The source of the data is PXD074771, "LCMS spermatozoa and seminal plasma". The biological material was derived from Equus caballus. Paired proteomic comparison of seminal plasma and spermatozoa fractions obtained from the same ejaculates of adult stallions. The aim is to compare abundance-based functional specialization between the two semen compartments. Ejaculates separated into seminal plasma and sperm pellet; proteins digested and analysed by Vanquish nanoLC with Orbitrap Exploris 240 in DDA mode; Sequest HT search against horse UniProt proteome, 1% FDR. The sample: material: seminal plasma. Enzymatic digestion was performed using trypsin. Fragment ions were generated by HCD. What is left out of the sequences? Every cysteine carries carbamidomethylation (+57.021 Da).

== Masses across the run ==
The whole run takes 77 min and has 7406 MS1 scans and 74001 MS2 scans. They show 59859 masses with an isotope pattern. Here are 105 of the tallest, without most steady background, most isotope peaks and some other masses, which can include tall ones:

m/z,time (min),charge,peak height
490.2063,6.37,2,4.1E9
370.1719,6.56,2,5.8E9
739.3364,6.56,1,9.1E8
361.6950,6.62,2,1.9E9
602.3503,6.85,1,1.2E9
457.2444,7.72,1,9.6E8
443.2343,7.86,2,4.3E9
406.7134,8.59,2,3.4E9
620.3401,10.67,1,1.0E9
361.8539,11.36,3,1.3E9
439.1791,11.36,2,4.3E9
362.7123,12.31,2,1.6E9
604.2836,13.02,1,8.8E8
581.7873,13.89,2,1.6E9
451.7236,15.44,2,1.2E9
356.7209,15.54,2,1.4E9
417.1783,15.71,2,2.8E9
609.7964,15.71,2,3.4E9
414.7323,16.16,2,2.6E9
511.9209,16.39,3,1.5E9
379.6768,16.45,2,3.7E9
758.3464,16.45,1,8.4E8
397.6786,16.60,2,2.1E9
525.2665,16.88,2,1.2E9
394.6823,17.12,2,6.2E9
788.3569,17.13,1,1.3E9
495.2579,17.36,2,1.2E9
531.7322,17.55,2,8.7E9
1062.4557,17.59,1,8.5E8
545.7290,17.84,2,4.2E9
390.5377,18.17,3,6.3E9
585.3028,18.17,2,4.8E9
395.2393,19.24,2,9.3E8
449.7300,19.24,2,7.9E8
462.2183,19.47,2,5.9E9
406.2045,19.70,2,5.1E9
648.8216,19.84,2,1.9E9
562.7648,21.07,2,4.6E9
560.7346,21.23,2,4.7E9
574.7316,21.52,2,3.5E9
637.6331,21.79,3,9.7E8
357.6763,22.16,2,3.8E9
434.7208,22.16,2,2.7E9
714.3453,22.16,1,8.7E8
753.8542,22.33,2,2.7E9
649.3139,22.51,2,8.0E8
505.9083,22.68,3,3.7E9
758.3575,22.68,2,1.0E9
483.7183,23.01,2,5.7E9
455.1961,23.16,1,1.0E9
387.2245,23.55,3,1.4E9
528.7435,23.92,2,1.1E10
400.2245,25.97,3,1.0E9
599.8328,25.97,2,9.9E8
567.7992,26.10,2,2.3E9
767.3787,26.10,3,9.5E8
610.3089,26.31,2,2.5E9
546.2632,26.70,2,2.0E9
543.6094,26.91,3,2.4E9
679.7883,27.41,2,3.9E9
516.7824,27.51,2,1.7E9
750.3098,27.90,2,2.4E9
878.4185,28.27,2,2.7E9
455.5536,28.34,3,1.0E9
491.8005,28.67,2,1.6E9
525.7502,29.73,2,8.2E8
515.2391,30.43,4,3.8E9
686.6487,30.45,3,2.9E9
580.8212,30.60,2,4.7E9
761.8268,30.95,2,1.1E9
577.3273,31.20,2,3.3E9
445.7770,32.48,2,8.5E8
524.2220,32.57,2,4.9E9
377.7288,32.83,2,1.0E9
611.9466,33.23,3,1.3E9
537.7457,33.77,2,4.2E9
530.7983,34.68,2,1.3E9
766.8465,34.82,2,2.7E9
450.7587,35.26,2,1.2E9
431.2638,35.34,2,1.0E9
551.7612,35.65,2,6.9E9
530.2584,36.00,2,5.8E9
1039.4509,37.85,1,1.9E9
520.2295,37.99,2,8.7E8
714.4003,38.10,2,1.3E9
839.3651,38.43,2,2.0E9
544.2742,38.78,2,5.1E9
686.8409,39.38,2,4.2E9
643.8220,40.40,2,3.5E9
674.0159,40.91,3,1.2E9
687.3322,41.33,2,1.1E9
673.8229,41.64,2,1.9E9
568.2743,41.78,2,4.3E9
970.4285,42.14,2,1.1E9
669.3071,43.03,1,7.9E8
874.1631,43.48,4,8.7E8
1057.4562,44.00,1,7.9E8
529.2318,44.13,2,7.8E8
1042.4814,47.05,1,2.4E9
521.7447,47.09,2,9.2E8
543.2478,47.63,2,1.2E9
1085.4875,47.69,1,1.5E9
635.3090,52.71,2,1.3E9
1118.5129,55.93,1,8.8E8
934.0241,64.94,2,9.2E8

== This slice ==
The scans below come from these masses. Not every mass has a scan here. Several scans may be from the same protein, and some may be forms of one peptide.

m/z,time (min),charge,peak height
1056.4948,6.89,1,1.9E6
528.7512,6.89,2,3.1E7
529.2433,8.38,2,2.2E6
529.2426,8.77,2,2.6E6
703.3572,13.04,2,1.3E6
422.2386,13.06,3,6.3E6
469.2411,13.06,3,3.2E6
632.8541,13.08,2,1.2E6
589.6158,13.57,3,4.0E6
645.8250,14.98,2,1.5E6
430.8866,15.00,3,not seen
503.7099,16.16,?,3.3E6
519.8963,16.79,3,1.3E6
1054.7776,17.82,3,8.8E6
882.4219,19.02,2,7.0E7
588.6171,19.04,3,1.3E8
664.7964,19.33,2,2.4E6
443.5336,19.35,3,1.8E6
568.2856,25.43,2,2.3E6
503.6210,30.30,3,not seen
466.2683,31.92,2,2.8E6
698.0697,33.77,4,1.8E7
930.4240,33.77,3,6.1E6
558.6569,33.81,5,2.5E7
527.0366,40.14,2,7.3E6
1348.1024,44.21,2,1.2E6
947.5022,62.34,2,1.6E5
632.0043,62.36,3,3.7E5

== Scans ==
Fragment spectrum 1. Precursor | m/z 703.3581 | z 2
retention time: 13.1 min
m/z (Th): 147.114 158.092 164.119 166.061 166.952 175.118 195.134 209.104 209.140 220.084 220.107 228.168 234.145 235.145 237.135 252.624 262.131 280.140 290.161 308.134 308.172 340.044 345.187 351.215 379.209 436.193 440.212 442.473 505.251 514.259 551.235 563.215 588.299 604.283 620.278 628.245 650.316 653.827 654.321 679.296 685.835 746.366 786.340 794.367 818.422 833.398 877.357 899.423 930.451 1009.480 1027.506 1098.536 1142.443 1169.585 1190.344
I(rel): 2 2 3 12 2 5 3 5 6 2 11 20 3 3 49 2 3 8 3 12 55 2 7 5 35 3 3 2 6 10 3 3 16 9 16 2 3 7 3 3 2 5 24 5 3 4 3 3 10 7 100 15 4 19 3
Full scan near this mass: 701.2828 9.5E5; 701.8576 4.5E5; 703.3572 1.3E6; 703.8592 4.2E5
Assignment: VHAAPPSGTPAGESK
Chance of being right: 0.99
What each peak is:
y_1	147.114
y_2	234.145
y_6	588.299
y_8	746.366
y_9	833.398
y_10	930.451
y_11	1027.506
y_11(2+)	514.259
y_12	1098.536
y_13	1169.585
y_14(2+)	653.827
b_2	237.135
b_3	308.172
b_4	379.209
b_9	818.422
y_11-18	1009.480
y_11-18(2+)	505.251
b_3-18	290.161
a_2	209.140
a_4	351.215
HA internal	209.104
HAA internal	280.140
PPSGT internal	440.212

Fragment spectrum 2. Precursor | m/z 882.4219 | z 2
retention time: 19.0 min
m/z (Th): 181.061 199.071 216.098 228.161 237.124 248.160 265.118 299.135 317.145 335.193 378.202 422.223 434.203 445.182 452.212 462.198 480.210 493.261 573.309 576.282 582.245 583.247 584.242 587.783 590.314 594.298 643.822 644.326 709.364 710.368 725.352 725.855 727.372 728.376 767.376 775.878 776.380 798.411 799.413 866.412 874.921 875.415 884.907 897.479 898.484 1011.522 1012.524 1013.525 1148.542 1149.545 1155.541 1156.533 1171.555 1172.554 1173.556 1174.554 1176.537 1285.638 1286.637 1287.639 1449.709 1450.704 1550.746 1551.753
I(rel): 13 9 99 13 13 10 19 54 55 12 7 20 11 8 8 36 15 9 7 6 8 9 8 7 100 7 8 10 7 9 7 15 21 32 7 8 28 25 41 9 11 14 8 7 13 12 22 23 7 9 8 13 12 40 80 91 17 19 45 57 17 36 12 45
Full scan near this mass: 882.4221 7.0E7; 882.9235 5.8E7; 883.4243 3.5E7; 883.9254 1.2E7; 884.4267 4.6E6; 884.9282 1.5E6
Assignment: SQTYICNVAHPASSTK
Chance of being right: 0.99
What each peak is:
y_2	248.160
y_3	335.193
y_4	422.223
y_5	493.261
y_6	590.314
y_7	727.372
y_8	798.411
y_9	897.479
y_10	1011.522
y_11	1171.555
b_2	216.098
b_3	317.145
b_4	480.210
y_7-18	709.364
b_2-17	199.071
b_3-18	299.135
b_4-18	462.198
a_4	452.212
TY-28 internal	237.124
TY internal	265.118
TYI internal	378.202

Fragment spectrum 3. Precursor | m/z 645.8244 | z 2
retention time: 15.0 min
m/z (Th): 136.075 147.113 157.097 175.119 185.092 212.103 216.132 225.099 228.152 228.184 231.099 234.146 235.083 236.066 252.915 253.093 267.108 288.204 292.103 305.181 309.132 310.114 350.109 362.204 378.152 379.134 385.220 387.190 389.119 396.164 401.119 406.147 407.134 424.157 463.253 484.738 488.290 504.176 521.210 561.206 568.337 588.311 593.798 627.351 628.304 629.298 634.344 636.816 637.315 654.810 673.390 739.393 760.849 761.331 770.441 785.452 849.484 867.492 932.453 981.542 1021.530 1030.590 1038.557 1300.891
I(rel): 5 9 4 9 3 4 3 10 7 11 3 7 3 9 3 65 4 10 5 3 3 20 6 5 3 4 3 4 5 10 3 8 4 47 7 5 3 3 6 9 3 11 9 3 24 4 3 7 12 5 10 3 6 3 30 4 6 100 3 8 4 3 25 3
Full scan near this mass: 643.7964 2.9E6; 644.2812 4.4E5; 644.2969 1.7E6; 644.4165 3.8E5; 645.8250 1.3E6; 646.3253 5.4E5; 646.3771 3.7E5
Assignment: DHGNPPPLTGASK
Chance of being right: 0.99
What each peak is:
y_1	147.113
y_2	234.146
y_3	305.181
y_4	362.204
y_5	463.253
y_7	673.390
y_8	770.441
y_9	867.492
y_10	981.542
y_11	1038.557
y_12(2+)	588.311
b_2	253.093
b_3	310.114
b_4	424.157
b_5	521.210
y_2-18	216.132
y_9-18	849.484
y_11-17	1021.530
b_2-18	235.083
b_3-18	292.103
b_4-18	406.147
b_4-17	407.134
b_10-18(2+)	484.738
a_2	225.099
a_4	396.164
precursor-18(2+)	636.816
precursor-17(2+)	637.315
NP internal	212.103
HGN internal	309.132

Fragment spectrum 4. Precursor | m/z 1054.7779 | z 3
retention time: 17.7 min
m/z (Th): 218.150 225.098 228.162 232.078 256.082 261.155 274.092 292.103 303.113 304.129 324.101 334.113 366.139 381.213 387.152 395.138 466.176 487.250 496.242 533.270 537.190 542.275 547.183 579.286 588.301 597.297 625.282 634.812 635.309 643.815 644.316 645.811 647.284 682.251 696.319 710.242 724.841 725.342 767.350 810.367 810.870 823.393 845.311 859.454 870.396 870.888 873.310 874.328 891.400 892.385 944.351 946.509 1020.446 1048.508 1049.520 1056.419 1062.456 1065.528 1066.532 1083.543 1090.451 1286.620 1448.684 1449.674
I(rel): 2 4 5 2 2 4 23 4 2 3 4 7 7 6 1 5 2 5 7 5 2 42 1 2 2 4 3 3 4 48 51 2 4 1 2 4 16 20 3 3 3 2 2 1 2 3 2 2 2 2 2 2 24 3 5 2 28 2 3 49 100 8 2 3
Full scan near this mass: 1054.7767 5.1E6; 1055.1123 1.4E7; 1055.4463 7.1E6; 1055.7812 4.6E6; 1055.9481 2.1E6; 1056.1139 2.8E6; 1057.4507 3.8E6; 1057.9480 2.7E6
Assignment: unknown

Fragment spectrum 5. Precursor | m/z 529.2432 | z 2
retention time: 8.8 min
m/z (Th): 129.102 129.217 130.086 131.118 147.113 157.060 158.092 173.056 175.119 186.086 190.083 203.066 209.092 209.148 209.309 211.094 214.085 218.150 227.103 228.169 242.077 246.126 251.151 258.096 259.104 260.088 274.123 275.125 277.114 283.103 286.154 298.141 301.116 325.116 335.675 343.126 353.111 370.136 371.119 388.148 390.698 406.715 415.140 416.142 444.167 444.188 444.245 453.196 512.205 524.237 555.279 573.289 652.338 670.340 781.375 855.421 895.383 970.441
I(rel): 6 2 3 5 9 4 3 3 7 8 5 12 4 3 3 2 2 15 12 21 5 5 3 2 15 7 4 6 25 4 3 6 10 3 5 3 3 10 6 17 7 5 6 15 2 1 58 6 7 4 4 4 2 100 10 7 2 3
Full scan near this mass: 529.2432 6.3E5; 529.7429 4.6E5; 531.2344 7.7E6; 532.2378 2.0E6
Assignment: SN(deam)GQPEPEAK
Chance of being right: 0.99
What each peak is:
y_1	147.113
y_2	218.150
y_4	444.245
y_5	573.289
y_6	670.340
y_6(2+)	335.675
y_8	855.421
y_9	970.441
b_2	203.066
b_3	260.088
b_4	388.148
y_1-18	129.102
y_1-17	130.086
y_5-18	555.279
y_7-17	781.375
y_7-18(2+)	390.698
b_3-18	242.077
b_4-18	370.136
b_4-17	371.119
GQ-28 internal	158.092
N(deam)G internal	173.056
GQ internal	186.086
PE-18 internal	209.092
PE internal	227.103
PEA internal	298.141
N(deam)GQ internal	301.116
PEPE internal	453.196
PEPEA internal	524.237

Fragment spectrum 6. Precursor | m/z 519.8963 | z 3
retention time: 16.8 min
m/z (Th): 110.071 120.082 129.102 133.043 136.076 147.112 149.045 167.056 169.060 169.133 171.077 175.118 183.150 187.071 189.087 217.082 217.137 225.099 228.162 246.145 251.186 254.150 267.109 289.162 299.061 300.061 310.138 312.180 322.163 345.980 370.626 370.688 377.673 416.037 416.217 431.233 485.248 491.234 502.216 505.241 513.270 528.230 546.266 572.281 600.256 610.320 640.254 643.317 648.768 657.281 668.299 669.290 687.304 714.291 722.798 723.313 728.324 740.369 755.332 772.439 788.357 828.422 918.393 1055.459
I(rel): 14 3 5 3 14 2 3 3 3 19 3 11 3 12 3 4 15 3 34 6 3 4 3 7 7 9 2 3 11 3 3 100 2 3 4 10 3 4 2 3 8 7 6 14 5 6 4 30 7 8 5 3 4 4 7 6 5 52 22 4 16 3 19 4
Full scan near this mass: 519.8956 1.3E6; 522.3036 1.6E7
Assignment: IMNGSHYSYSENR
Chance of being right: 0.99
What each peak is:
y_1	175.118
y_2	289.162
y_4	505.241
y_5	668.299
y_6	755.332
y_7	918.393
y_8	1055.459
y_8(2+)	528.230
y_10(2+)	600.256
y_11(2+)	657.281
y_12(2+)	722.798
y_11-17(2+)	648.768
y_12-17(2+)	714.291
a_2	217.137
imm. H	110.071
imm. Y	136.076

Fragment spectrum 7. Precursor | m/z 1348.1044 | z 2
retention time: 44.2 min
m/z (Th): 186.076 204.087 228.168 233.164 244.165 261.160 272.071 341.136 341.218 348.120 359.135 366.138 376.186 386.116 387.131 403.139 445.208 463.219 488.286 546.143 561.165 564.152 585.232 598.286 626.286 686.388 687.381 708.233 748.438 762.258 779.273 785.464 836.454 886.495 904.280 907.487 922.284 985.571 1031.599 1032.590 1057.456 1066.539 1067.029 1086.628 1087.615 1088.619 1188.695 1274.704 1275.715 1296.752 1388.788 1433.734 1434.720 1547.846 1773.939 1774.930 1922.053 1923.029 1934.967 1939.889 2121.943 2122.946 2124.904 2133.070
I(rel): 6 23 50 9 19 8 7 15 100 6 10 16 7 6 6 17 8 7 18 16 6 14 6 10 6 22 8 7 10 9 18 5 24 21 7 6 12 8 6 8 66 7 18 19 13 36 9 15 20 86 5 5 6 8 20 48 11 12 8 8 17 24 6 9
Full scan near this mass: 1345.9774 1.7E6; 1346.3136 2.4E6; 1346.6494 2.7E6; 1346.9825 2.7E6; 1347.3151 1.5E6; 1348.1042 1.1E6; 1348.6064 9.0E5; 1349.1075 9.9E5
Assignment: ECGGCPTCPECLSVGPSVFIFPPK
Chance of being right: 0.90
What each peak is:
y_2	244.165
y_3	341.218
y_4	488.286
y_6	748.438
y_9	1031.599
y_10	1088.619
y_12	1274.704
y_14	1547.846
y_16	1773.939
y_19(2+)	1066.539
b_5	564.152
b_7	762.258
b_8	922.284
b_2-18	272.071
b_4-18	386.116
b_5-18	546.143
b_8-18	904.280
CPE internal	387.131
PTCPE internal	585.232
y_12+i	1275.715

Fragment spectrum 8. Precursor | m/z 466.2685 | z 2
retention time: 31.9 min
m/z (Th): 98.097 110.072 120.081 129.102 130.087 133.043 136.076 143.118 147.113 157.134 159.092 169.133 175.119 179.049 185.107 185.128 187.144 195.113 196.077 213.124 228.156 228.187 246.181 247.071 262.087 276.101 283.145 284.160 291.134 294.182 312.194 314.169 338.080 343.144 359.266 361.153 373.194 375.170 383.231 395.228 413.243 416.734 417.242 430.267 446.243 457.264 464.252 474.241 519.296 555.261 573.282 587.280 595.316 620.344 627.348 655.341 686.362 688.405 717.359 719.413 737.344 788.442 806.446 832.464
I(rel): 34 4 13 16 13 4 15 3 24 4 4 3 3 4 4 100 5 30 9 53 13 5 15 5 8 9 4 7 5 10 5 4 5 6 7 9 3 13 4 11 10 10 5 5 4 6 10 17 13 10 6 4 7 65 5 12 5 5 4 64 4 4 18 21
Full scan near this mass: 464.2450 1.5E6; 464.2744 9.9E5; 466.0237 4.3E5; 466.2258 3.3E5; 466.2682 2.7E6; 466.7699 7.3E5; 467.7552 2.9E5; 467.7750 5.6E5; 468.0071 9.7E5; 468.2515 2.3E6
Assignment: (+26)-VSVTCLVK
Chance of being right: 0.85
Could also be: something unlisted, 0.15
What each peak is:
y_1	147.113
y_2	246.181
y_3	359.266
y_4	519.296
y_5	620.344
y_6	719.413
y_7	806.446
b_2	213.124
b_3	312.194
b_4	413.243
b_6	686.362
y_1-18	129.102
y_1-17	130.087
y_7-18	788.442
b_2-18	195.113
b_3-18	294.182
b_4-18	395.228
b_5-18	555.261
a_1	98.097
a_2	185.128
precursor-18(2+)	457.264
TC internal	262.087
VTC-18 internal	343.144
VTC internal	361.153
CLV internal	373.194
TCL internal	375.170
VTCL internal	474.241
imm. C(cam)	133.043

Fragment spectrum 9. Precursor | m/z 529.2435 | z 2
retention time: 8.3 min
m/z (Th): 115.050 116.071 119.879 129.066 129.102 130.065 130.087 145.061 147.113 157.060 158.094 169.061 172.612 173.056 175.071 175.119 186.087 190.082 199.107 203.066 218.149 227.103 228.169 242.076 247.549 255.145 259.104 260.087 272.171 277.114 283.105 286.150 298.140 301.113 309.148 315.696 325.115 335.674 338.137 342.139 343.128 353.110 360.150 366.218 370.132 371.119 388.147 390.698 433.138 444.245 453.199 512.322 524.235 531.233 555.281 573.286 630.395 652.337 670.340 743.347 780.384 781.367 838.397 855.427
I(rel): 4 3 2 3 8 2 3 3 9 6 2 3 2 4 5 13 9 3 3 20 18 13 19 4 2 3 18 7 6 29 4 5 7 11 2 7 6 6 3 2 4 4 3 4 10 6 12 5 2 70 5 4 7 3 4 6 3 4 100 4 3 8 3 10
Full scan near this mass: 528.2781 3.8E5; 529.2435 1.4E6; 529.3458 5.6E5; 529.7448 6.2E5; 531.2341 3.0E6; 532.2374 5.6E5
The same precursor as scan 5. The peaks in common include scan 5's b_4, y_1, y_2, y_4, y_5, y_6, y_6(2+) and y_8.
Assignment: SN(deam)GQPEPEAK
Chance of being right: 0.98
What each peak is:
y_1	147.113
y_2	218.149
y_4	444.245
y_5	573.286
y_6	670.340
y_6(2+)	335.674
y_8	855.427
b_2	203.066
b_3	260.087
b_4	388.147
y_1-18	129.102
y_1-17	130.087
y_5-18	555.281
y_7-18	780.384
y_7-17	781.367
y_7-18(2+)	390.698
y_8-17	838.397
b_3-18	242.076
b_4-18	370.132
b_4-17	371.119
a_2	175.071
a_4	360.150
N(deam)G-28 internal	145.061
GQ-28 internal	158.094
N(deam)G internal	173.056
GQ internal	186.087
PE-28 internal	199.107
PE internal	227.103
PEA internal	298.140
N(deam)GQ internal	301.113
PEPE internal	453.199
PEPEA internal	524.235

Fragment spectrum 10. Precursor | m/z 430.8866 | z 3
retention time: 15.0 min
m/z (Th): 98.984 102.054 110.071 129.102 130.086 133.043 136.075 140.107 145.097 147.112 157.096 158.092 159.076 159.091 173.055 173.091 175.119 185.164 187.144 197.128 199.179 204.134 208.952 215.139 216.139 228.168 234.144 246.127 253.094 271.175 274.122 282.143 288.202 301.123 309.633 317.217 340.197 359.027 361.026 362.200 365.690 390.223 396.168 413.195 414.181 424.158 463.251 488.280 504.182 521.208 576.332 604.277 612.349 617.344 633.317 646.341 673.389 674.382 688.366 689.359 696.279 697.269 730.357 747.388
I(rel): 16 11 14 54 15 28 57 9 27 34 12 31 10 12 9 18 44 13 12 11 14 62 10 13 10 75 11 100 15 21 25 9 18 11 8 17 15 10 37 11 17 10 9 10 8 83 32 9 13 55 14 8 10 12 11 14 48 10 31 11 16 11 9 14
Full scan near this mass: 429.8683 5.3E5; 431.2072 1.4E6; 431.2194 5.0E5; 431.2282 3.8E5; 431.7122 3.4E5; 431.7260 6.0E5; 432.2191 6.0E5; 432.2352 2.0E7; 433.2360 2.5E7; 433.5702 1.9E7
Same neutral mass as scan 3, at another charge and at about the same time. The peaks in common include scan 3's b_2, b_4, b_5, y_1, y_2, y_4, y_5 and y_7.
Assignment: DHGNPPPLTGASK
Chance of being right: 0.99
What each peak is:
y_1	147.112
y_2	234.144
y_4	362.200
y_5	463.251
y_6	576.332
y_7	673.389
b_2	253.094
b_4	424.158
b_5	521.208
b_6(2+)	309.633
y_1-18	129.102
y_1-17	130.086
y_4-17(2+)	173.091
b_5-17	504.182
b_6-17(2+)	301.123
imm. H	110.071

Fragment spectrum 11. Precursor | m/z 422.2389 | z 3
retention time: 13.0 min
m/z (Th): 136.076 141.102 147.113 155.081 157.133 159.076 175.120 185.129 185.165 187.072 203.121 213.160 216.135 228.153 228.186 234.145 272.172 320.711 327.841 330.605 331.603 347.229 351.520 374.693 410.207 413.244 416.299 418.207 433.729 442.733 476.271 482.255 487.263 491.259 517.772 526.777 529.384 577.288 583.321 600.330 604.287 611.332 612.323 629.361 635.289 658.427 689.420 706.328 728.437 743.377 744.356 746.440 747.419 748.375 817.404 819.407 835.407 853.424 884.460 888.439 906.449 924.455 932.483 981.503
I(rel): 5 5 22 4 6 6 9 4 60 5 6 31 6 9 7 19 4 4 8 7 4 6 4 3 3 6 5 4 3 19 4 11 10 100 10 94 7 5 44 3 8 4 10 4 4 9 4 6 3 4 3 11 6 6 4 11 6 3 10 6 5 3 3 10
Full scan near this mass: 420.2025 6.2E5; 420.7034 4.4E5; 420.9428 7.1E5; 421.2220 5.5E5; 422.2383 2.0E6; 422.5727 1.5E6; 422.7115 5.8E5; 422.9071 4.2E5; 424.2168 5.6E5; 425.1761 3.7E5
Assignment: VLAPHRDELSK
Chance of being right: 0.99
What each peak is:
y_1	147.113
y_2	234.145
y_3	347.229
y_4	476.271
y_7	884.460
y_7(2+)	442.733
y_8	981.503
y_8(2+)	491.259
y_8(3+)	327.841
y_9(2+)	526.777
y_9(3+)	351.520
y_10(2+)	583.321
b_2	213.160
y_2-18	216.135
y_7-18(2+)	433.729
y_8-18(2+)	482.255
y_9-18(2+)	517.772
a_2	185.165
LA-28 internal	157.133
LA internal	185.129
PHRDE internal	635.289
PHRDEL internal	748.375

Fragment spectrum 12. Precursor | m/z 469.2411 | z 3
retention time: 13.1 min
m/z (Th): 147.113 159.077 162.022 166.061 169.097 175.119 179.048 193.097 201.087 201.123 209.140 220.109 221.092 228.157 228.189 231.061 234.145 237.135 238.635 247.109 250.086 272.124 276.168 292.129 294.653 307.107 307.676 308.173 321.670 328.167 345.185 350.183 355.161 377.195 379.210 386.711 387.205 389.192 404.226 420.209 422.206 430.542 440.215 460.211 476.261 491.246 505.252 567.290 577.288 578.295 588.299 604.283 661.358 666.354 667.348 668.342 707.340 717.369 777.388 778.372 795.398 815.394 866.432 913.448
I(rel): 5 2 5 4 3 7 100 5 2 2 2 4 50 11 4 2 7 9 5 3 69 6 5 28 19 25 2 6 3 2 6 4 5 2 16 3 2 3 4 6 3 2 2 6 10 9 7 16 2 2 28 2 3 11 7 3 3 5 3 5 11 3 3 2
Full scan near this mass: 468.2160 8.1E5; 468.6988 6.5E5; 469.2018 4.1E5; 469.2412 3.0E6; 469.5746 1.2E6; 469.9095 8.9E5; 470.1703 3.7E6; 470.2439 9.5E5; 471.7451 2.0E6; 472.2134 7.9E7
Same neutral mass as scan 1, at another charge and at about the same time. Recurring here: that scan's b_2, b_3, b_4, y_1, y_2 and y_6.
Assignment: VHAAPPSGTPAGESK
Chance of being right: 0.99
What each peak is:
y_1	147.113
y_2	234.145
y_4	420.209
y_5	491.246
y_6	588.299
y_6(2+)	294.653
b_2	237.135
b_3	308.173
b_4	379.210
b_5	476.261
b_5(2+)	238.635
b_8	717.369
y_9-18	815.394
y_11-18(2+)	505.252
b_7-18(2+)	321.670
b_8-18(2+)	350.183
a_2	209.140
PAGE internal	355.161
HAAP internal	377.195
PPSGT internal	440.215

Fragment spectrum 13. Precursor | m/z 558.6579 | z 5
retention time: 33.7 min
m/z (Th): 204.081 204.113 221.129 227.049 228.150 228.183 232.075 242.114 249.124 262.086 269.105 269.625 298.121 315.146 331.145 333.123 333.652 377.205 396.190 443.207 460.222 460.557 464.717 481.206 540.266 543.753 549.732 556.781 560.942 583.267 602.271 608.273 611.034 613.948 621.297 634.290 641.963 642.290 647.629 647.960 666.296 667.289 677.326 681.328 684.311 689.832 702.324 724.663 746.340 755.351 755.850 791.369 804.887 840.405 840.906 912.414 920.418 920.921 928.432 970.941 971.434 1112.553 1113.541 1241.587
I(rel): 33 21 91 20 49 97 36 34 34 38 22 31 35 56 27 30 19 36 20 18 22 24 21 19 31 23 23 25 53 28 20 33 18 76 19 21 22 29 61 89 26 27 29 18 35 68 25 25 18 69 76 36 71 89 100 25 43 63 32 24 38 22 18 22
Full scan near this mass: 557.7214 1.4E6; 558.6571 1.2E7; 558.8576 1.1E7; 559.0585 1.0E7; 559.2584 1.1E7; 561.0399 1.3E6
Assignment: WQQGTTFTCAVMHEALHNHYTEK
Chance of being right: 0.99
What each peak is:
y_3	377.205
y_4	540.266
y_5	677.326
y_6	791.369
y_6(2+)	396.190
y_7	928.432
y_7(2+)	464.717
y_9	1112.553
y_9(2+)	556.781
y_10	1241.587
y_10(2+)	621.297
y_11(2+)	689.832
y_11(3+)	460.222
y_12(2+)	755.351
y_13(2+)	804.887
y_14(2+)	840.405
y_15(2+)	920.418
y_15(3+)	613.948
y_16(2+)	970.941
y_16(3+)	647.629
b_2	315.146
b_3	443.207
b_6	702.324
y_12-18(2+)	746.340
b_2-17	298.121
b_5-18	583.267
b_6-18	684.311
CA-28 internal	204.081
TF-28 internal	221.129
CA internal	232.075
TF internal	249.124
TC internal	262.086
MH internal	269.105
CAV internal	331.145
TCA internal	333.123
y_11(3+)+i	460.557
y_16(3+)+i	647.960
y_12(2+)+i	755.850
y_14(2+)+i	840.906
y_15(2+)+i	920.921
y_16(2+)+i	971.434

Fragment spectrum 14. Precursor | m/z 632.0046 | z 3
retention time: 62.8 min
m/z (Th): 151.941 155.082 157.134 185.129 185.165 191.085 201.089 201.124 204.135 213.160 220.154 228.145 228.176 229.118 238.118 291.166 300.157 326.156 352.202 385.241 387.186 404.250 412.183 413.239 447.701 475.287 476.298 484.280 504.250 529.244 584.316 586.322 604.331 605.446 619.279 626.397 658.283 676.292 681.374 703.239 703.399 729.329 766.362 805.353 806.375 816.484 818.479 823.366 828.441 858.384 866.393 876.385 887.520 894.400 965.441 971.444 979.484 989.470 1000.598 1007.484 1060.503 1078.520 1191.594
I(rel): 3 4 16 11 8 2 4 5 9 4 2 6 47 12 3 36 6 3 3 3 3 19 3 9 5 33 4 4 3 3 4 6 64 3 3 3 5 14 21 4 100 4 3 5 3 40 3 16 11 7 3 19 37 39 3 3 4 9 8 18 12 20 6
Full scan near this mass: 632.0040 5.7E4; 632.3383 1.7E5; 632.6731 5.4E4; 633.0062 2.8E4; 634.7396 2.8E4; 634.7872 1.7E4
Assignment: GPGTSFEFALAIVEALSGK
Chance of being right: 0.99
What each peak is:
y_2	204.135
y_3	291.166
y_4	404.250
y_5	475.287
y_6	604.331
y_7	703.399
y_7(2+)	352.202
y_8	816.484
y_9	887.520
y_10	1000.598
b_2	155.082
b_7	676.292
b_8	823.366
b_9	894.400
b_10	1007.484
b_11	1078.520
b_12	1191.594
y_6-18	586.322
b_6-18	529.244
b_7-18	658.283
b_8-18	805.353
b_9-18	876.385
b_10-18	989.470
b_11-18	1060.503
a_10	979.484
AL-28 internal	157.134
AL internal	185.129
IV-28 internal	185.165
EA internal	201.089
LS internal	201.124
IV internal	213.160
VE internal	229.118
VEA internal	300.157
AIVE internal	413.239

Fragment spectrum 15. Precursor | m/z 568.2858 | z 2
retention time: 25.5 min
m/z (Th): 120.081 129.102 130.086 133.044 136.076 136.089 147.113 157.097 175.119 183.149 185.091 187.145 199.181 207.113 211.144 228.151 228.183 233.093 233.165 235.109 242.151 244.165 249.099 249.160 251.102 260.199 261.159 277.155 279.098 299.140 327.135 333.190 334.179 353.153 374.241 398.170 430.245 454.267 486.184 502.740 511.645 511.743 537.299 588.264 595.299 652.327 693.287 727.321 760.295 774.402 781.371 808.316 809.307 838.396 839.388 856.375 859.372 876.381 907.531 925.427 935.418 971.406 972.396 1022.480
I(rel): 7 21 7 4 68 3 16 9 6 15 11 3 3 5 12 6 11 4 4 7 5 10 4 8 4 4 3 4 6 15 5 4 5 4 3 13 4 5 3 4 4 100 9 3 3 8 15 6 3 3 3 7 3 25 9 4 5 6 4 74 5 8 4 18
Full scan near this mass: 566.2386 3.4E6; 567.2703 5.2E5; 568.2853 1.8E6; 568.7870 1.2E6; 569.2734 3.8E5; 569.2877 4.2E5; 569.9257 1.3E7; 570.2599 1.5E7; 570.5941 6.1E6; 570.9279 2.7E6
Assignment: LPSGEDYNLK
Chance of being right: 0.99
What each peak is:
y_1	147.113
y_2	260.199
y_3	374.241
y_4	537.299
y_5	652.327
y_6	781.371
y_7	838.396
y_8	925.427
y_9	1022.480
y_9(2+)	511.743
b_2	211.144
b_8	876.381
y_1-18	129.102
y_1-17	130.086
y_9-18(2+)	502.740
a_2	183.149
PS-28 internal	157.097
PS internal	185.091
DY-28 internal	251.102
DY internal	279.098
PSGED internal	486.184
imm. Y	136.076

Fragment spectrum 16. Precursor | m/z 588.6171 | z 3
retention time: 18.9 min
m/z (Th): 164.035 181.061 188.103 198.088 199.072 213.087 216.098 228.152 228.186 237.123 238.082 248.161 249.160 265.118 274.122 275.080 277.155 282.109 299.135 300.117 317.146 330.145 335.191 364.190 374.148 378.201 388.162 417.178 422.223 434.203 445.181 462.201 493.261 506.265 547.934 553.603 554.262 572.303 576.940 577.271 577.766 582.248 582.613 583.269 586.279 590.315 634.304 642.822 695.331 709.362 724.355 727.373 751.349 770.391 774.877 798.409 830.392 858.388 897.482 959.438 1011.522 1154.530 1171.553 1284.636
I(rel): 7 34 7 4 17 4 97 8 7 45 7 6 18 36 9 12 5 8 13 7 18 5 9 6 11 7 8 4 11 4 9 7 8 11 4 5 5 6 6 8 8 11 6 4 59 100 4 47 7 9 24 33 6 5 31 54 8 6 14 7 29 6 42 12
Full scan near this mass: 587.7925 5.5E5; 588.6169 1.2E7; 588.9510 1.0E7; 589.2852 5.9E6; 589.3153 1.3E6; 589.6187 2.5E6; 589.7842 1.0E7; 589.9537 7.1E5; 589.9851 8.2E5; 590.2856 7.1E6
The same neutral mass as scan 2, at another charge and at about the same time. The peaks in common include that scan's y_4, y_5, y_6, y_7, y_8, y_9, y_10 and y_11.
Assignment: SQTYICNVAHPASSTK
Chance of being right: 0.99
What each peak is:
y_2	248.161
y_3	335.191
y_4	422.223
y_5	493.261
y_6	590.315
y_7	727.373
y_7(2+)	364.190
y_8	798.409
y_9	897.482
y_10	1011.522
y_10(2+)	506.265
y_11	1171.553
y_11(2+)	586.279
y_12	1284.636
y_12(2+)	642.822
y_13(2+)	724.355
y_14(2+)	774.877
b_2	216.098
b_3	317.146
y_6-18	572.303
y_7-18	709.362
y_11-17	1154.530
y_11-18(2+)	577.271
y_11-17(2+)	577.766
y_12-17(2+)	634.304
y_15-17(2+)	830.392
b_2-18	198.088
b_2-17	199.072
b_3-18	299.135
b_3-17	300.117
b_4-18	462.201
a_2	188.103
precursor-18(3+)	582.613
TY-28 internal	237.123
YI-28 internal	249.160
TY internal	265.118
IC internal	274.122
CN internal	275.080
YI internal	277.155
CNV internal	374.148
TYI internal	378.201
ICN internal	388.162

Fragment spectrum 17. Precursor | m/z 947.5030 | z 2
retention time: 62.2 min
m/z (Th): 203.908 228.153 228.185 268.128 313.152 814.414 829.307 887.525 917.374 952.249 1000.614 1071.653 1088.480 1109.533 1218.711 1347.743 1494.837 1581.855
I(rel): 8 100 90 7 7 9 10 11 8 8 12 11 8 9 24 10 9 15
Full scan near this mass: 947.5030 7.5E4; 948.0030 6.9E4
Assignment: GPGTSFEFALAIVEALSGK
Chance of being right: 0.90
What each peak is:
y_9	887.525
y_10	1000.614
y_11	1071.653
y_12	1218.711
y_13	1347.743
y_14	1494.837
y_15	1581.855
b_4	313.152

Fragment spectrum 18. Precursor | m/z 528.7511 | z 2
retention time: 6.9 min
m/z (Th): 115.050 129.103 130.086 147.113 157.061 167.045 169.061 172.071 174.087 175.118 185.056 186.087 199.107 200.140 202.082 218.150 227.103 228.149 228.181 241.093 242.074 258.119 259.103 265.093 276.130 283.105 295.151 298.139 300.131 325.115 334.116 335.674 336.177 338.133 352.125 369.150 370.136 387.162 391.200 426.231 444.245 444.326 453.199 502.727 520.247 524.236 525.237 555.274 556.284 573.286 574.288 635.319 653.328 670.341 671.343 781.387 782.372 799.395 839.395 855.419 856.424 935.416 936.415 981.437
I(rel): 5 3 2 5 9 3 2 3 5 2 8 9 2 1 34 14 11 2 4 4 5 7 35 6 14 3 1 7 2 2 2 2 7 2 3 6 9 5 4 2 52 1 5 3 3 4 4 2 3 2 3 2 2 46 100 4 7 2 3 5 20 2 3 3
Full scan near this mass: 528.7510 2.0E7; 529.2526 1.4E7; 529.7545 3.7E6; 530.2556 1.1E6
Compared with scan 5, the neutral mass is about 0.98 Da lighter. Recurring here: scan 5's y_1, y_2, y_4, y_5, y_6, y_6(2+) and y_8. Shifted by that mass: scan 5's b_2 to 202.082, b_3 to 259.103, b_4 to 387.162.
Assignment: SNGQPEPEAK
Chance of being right: 0.99
What each peak is:
y_1	147.113
y_2	218.150
y_4	444.245
y_5	573.286
y_6	670.341
y_6(2+)	335.674
y_8	855.419
b_2	202.082
b_3	259.103
b_4	387.162
y_1-18	129.103
y_1-17	130.086
y_2-18	200.140
y_4-18	426.231
y_5-18	555.274
b_2-17	185.056
b_3-18	241.093
b_3-17	242.074
b_4-18	369.150
b_4-17	370.136
a_2	174.087
NG internal	172.071
GQ internal	186.087
PE-28 internal	199.107
PE internal	227.103
PEA internal	298.139
NGQ internal	300.131
PEPE internal	453.199
PEPEA internal	524.236

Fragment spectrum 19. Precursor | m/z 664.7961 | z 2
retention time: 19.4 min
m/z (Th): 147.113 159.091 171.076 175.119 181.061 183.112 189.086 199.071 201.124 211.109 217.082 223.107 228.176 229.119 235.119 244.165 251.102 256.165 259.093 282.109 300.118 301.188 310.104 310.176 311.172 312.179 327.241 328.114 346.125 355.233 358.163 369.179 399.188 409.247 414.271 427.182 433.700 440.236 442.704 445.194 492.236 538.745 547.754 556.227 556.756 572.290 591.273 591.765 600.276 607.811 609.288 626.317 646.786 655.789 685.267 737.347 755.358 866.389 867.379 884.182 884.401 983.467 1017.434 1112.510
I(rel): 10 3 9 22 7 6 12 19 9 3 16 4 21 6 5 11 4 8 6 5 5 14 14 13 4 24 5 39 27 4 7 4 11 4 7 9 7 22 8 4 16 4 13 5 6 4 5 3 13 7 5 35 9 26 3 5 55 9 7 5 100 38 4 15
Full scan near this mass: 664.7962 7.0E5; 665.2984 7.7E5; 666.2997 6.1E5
Assignment: ESEVEEWQHR
Chance of being right: 0.99
What each peak is:
y_1	175.119
y_2	312.179
y_3	440.236
y_4	626.317
y_5	755.358
y_6	884.401
y_6(2+)	442.704
y_7	983.467
y_7(2+)	492.236
y_8	1112.510
y_8(2+)	556.756
y_9(2+)	600.276
b_2	217.082
b_3	346.125
b_4	445.194
y_4-17	609.288
y_5-18	737.347
y_5-18(2+)	369.179
y_6-18	866.389
y_6-17	867.379
y_6-18(2+)	433.700
y_8-18(2+)	547.754
y_9-18(2+)	591.273
y_9-17(2+)	591.765
b_2-18	199.071
b_3-18	328.114
b_4-18	427.182
b_5-18	556.227
b_6-18	685.267
a_2	189.086
precursor-18(2+)	655.789
EV-28 internal	201.124
EV-18 internal	211.109
EV internal	229.119
EE internal	259.093
EVE internal	358.163
imm. W	159.091

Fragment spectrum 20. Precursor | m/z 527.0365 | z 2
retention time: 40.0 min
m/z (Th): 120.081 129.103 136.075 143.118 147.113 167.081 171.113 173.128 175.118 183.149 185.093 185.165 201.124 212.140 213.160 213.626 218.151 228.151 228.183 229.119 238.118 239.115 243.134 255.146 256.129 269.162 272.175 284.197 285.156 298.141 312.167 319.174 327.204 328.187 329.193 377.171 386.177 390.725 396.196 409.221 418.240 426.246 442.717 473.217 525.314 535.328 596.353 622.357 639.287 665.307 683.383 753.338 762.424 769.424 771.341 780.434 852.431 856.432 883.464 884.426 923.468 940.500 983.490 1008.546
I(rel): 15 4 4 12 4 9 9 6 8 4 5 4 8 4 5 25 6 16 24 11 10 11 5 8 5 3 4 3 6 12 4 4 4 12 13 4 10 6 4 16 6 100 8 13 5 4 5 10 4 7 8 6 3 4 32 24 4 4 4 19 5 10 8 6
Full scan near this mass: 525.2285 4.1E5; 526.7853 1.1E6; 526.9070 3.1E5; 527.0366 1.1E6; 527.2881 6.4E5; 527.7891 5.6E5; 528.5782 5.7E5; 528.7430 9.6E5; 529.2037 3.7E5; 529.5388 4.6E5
Assignment: unassigned
Seems to contain ions of: THFSPSNIVLDLPSAVPGPR, charge 4, m/z 526.79; its peaks: y_1 175.118, b_2 239.115, y_3 329.193, y_4 426.246, b_4 473.217, y_5 525.314, y_6 596.353, y_7 683.383, b_7 771.341, y_8 780.434, b_8 884.426, b_9 983.490, y_10 1008.546

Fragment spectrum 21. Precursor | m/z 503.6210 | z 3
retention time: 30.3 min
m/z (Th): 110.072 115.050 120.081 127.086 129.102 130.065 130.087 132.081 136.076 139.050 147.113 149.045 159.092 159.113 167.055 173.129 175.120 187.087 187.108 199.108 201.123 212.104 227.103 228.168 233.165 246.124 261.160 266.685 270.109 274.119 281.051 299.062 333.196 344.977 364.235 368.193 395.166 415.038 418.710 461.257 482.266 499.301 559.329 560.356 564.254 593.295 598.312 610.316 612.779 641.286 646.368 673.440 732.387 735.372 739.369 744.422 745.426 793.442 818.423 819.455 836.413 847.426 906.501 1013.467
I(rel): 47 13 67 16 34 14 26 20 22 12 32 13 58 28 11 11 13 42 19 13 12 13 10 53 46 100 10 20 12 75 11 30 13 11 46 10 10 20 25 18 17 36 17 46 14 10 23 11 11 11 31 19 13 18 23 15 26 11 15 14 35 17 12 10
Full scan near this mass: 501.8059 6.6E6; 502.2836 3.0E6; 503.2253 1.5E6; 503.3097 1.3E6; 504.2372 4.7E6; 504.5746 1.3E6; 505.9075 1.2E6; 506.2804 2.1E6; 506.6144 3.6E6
Assignment: LLHPVIPEQSTFK
Chance of being right: 0.99
What each peak is:
y_1	147.113
y_4	482.266
y_5	610.316
y_6	739.369
y_7	836.413
y_7(2+)	418.710
b_3	364.235
b_5	560.356
b_6	673.440
y_1-18	129.102
y_1-17	130.087
y_5-17	593.295
imm. H	110.072
imm. F	120.081

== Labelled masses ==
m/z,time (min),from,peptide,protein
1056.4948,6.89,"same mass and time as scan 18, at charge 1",SNGQPEPEAK,a variant or close relative of Ig-like domain-containing protein (H9GZT5)
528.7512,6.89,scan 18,SNGQPEPEAK,a variant or close relative of Ig-like domain-containing protein (H9GZT5)
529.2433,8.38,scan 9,SN(deam)GQPEPEAK,a variant or close relative of Ig-like domain-containing protein (H9GZT5)
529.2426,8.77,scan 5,SN(deam)GQPEPEAK,a variant or close relative of Ig-like domain-containing protein (H9GZT5)
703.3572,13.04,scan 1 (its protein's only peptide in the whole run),VHAAPPSGTPAGESK,MAMDC4 (rests on one peptide)
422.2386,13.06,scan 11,VLAPHRDELSK,Ig-like domain-containing protein (H9GZT5)
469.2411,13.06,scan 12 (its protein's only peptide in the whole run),VHAAPPSGTPAGESK,MAMDC4 (rests on one peptide)
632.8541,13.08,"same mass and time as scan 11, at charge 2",VLAPHRDELSK,Ig-like domain-containing protein (H9GZT5)
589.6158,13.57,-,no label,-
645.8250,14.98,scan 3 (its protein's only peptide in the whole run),DHGNPPPLTGASK,KREMEN1 (rests on one peptide)
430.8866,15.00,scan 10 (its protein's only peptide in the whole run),DHGNPPPLTGASK,KREMEN1 (rests on one peptide)
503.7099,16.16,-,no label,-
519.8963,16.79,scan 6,IMNGSHYSYSENR,PARK7
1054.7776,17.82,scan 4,no label,-
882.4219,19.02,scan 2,SQTYICNVAHPASSTK,Ig-like domain-containing protein (H9GZT5)
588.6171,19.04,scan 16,SQTYICNVAHPASSTK,Ig-like domain-containing protein (H9GZT5)
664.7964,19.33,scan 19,ESEVEEWQHR,EZR
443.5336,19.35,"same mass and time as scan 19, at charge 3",ESEVEEWQHR,EZR
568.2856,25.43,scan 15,LPSGEDYNLK,SUGT1
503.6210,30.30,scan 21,LLHPVIPEQSTFK,SUGT1
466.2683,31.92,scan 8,(+26)-VSVTCLVK,Ig-like domain-containing protein (H9GZT5)
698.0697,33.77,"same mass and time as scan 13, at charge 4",WQQGTTFTCAVMHEALHNHYTEK,Ig-like domain-containing protein (H9GZT5)
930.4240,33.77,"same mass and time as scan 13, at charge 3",WQQGTTFTCAVMHEALHNHYTEK,Ig-like domain-containing protein (H9GZT5)
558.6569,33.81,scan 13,WQQGTTFTCAVMHEALHNHYTEK,Ig-like domain-containing protein (H9GZT5)
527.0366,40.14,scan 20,no label,-
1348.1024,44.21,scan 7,ECGGCPTCPECLSVGPSVFIFPPK,Ig-like domain-containing protein (H9GZT5)
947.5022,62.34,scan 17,GPGTSFEFALAIVEALSGK,PARK7
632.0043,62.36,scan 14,GPGTSFEFALAIVEALSGK,PARK7

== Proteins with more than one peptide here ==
- Scans 2, 5, 7, 8, 9, 11, 13, 16 and 18: 6 peptides of Ig-like domain-containing protein (H9GZT5) or of its close relatives.
- Scans 6, 14 and 17: 2 peptides of protein deglycase (PARK7, F6WPB4). These scans cover residues 152-164 and 176-194 of its 208 residues.
- Scans 15 and 21: 2 peptides of Protein SGT1 homolog (SUGT1, L7MR83). These scans cover residues 184-193 and 196-208 of its 327 residues.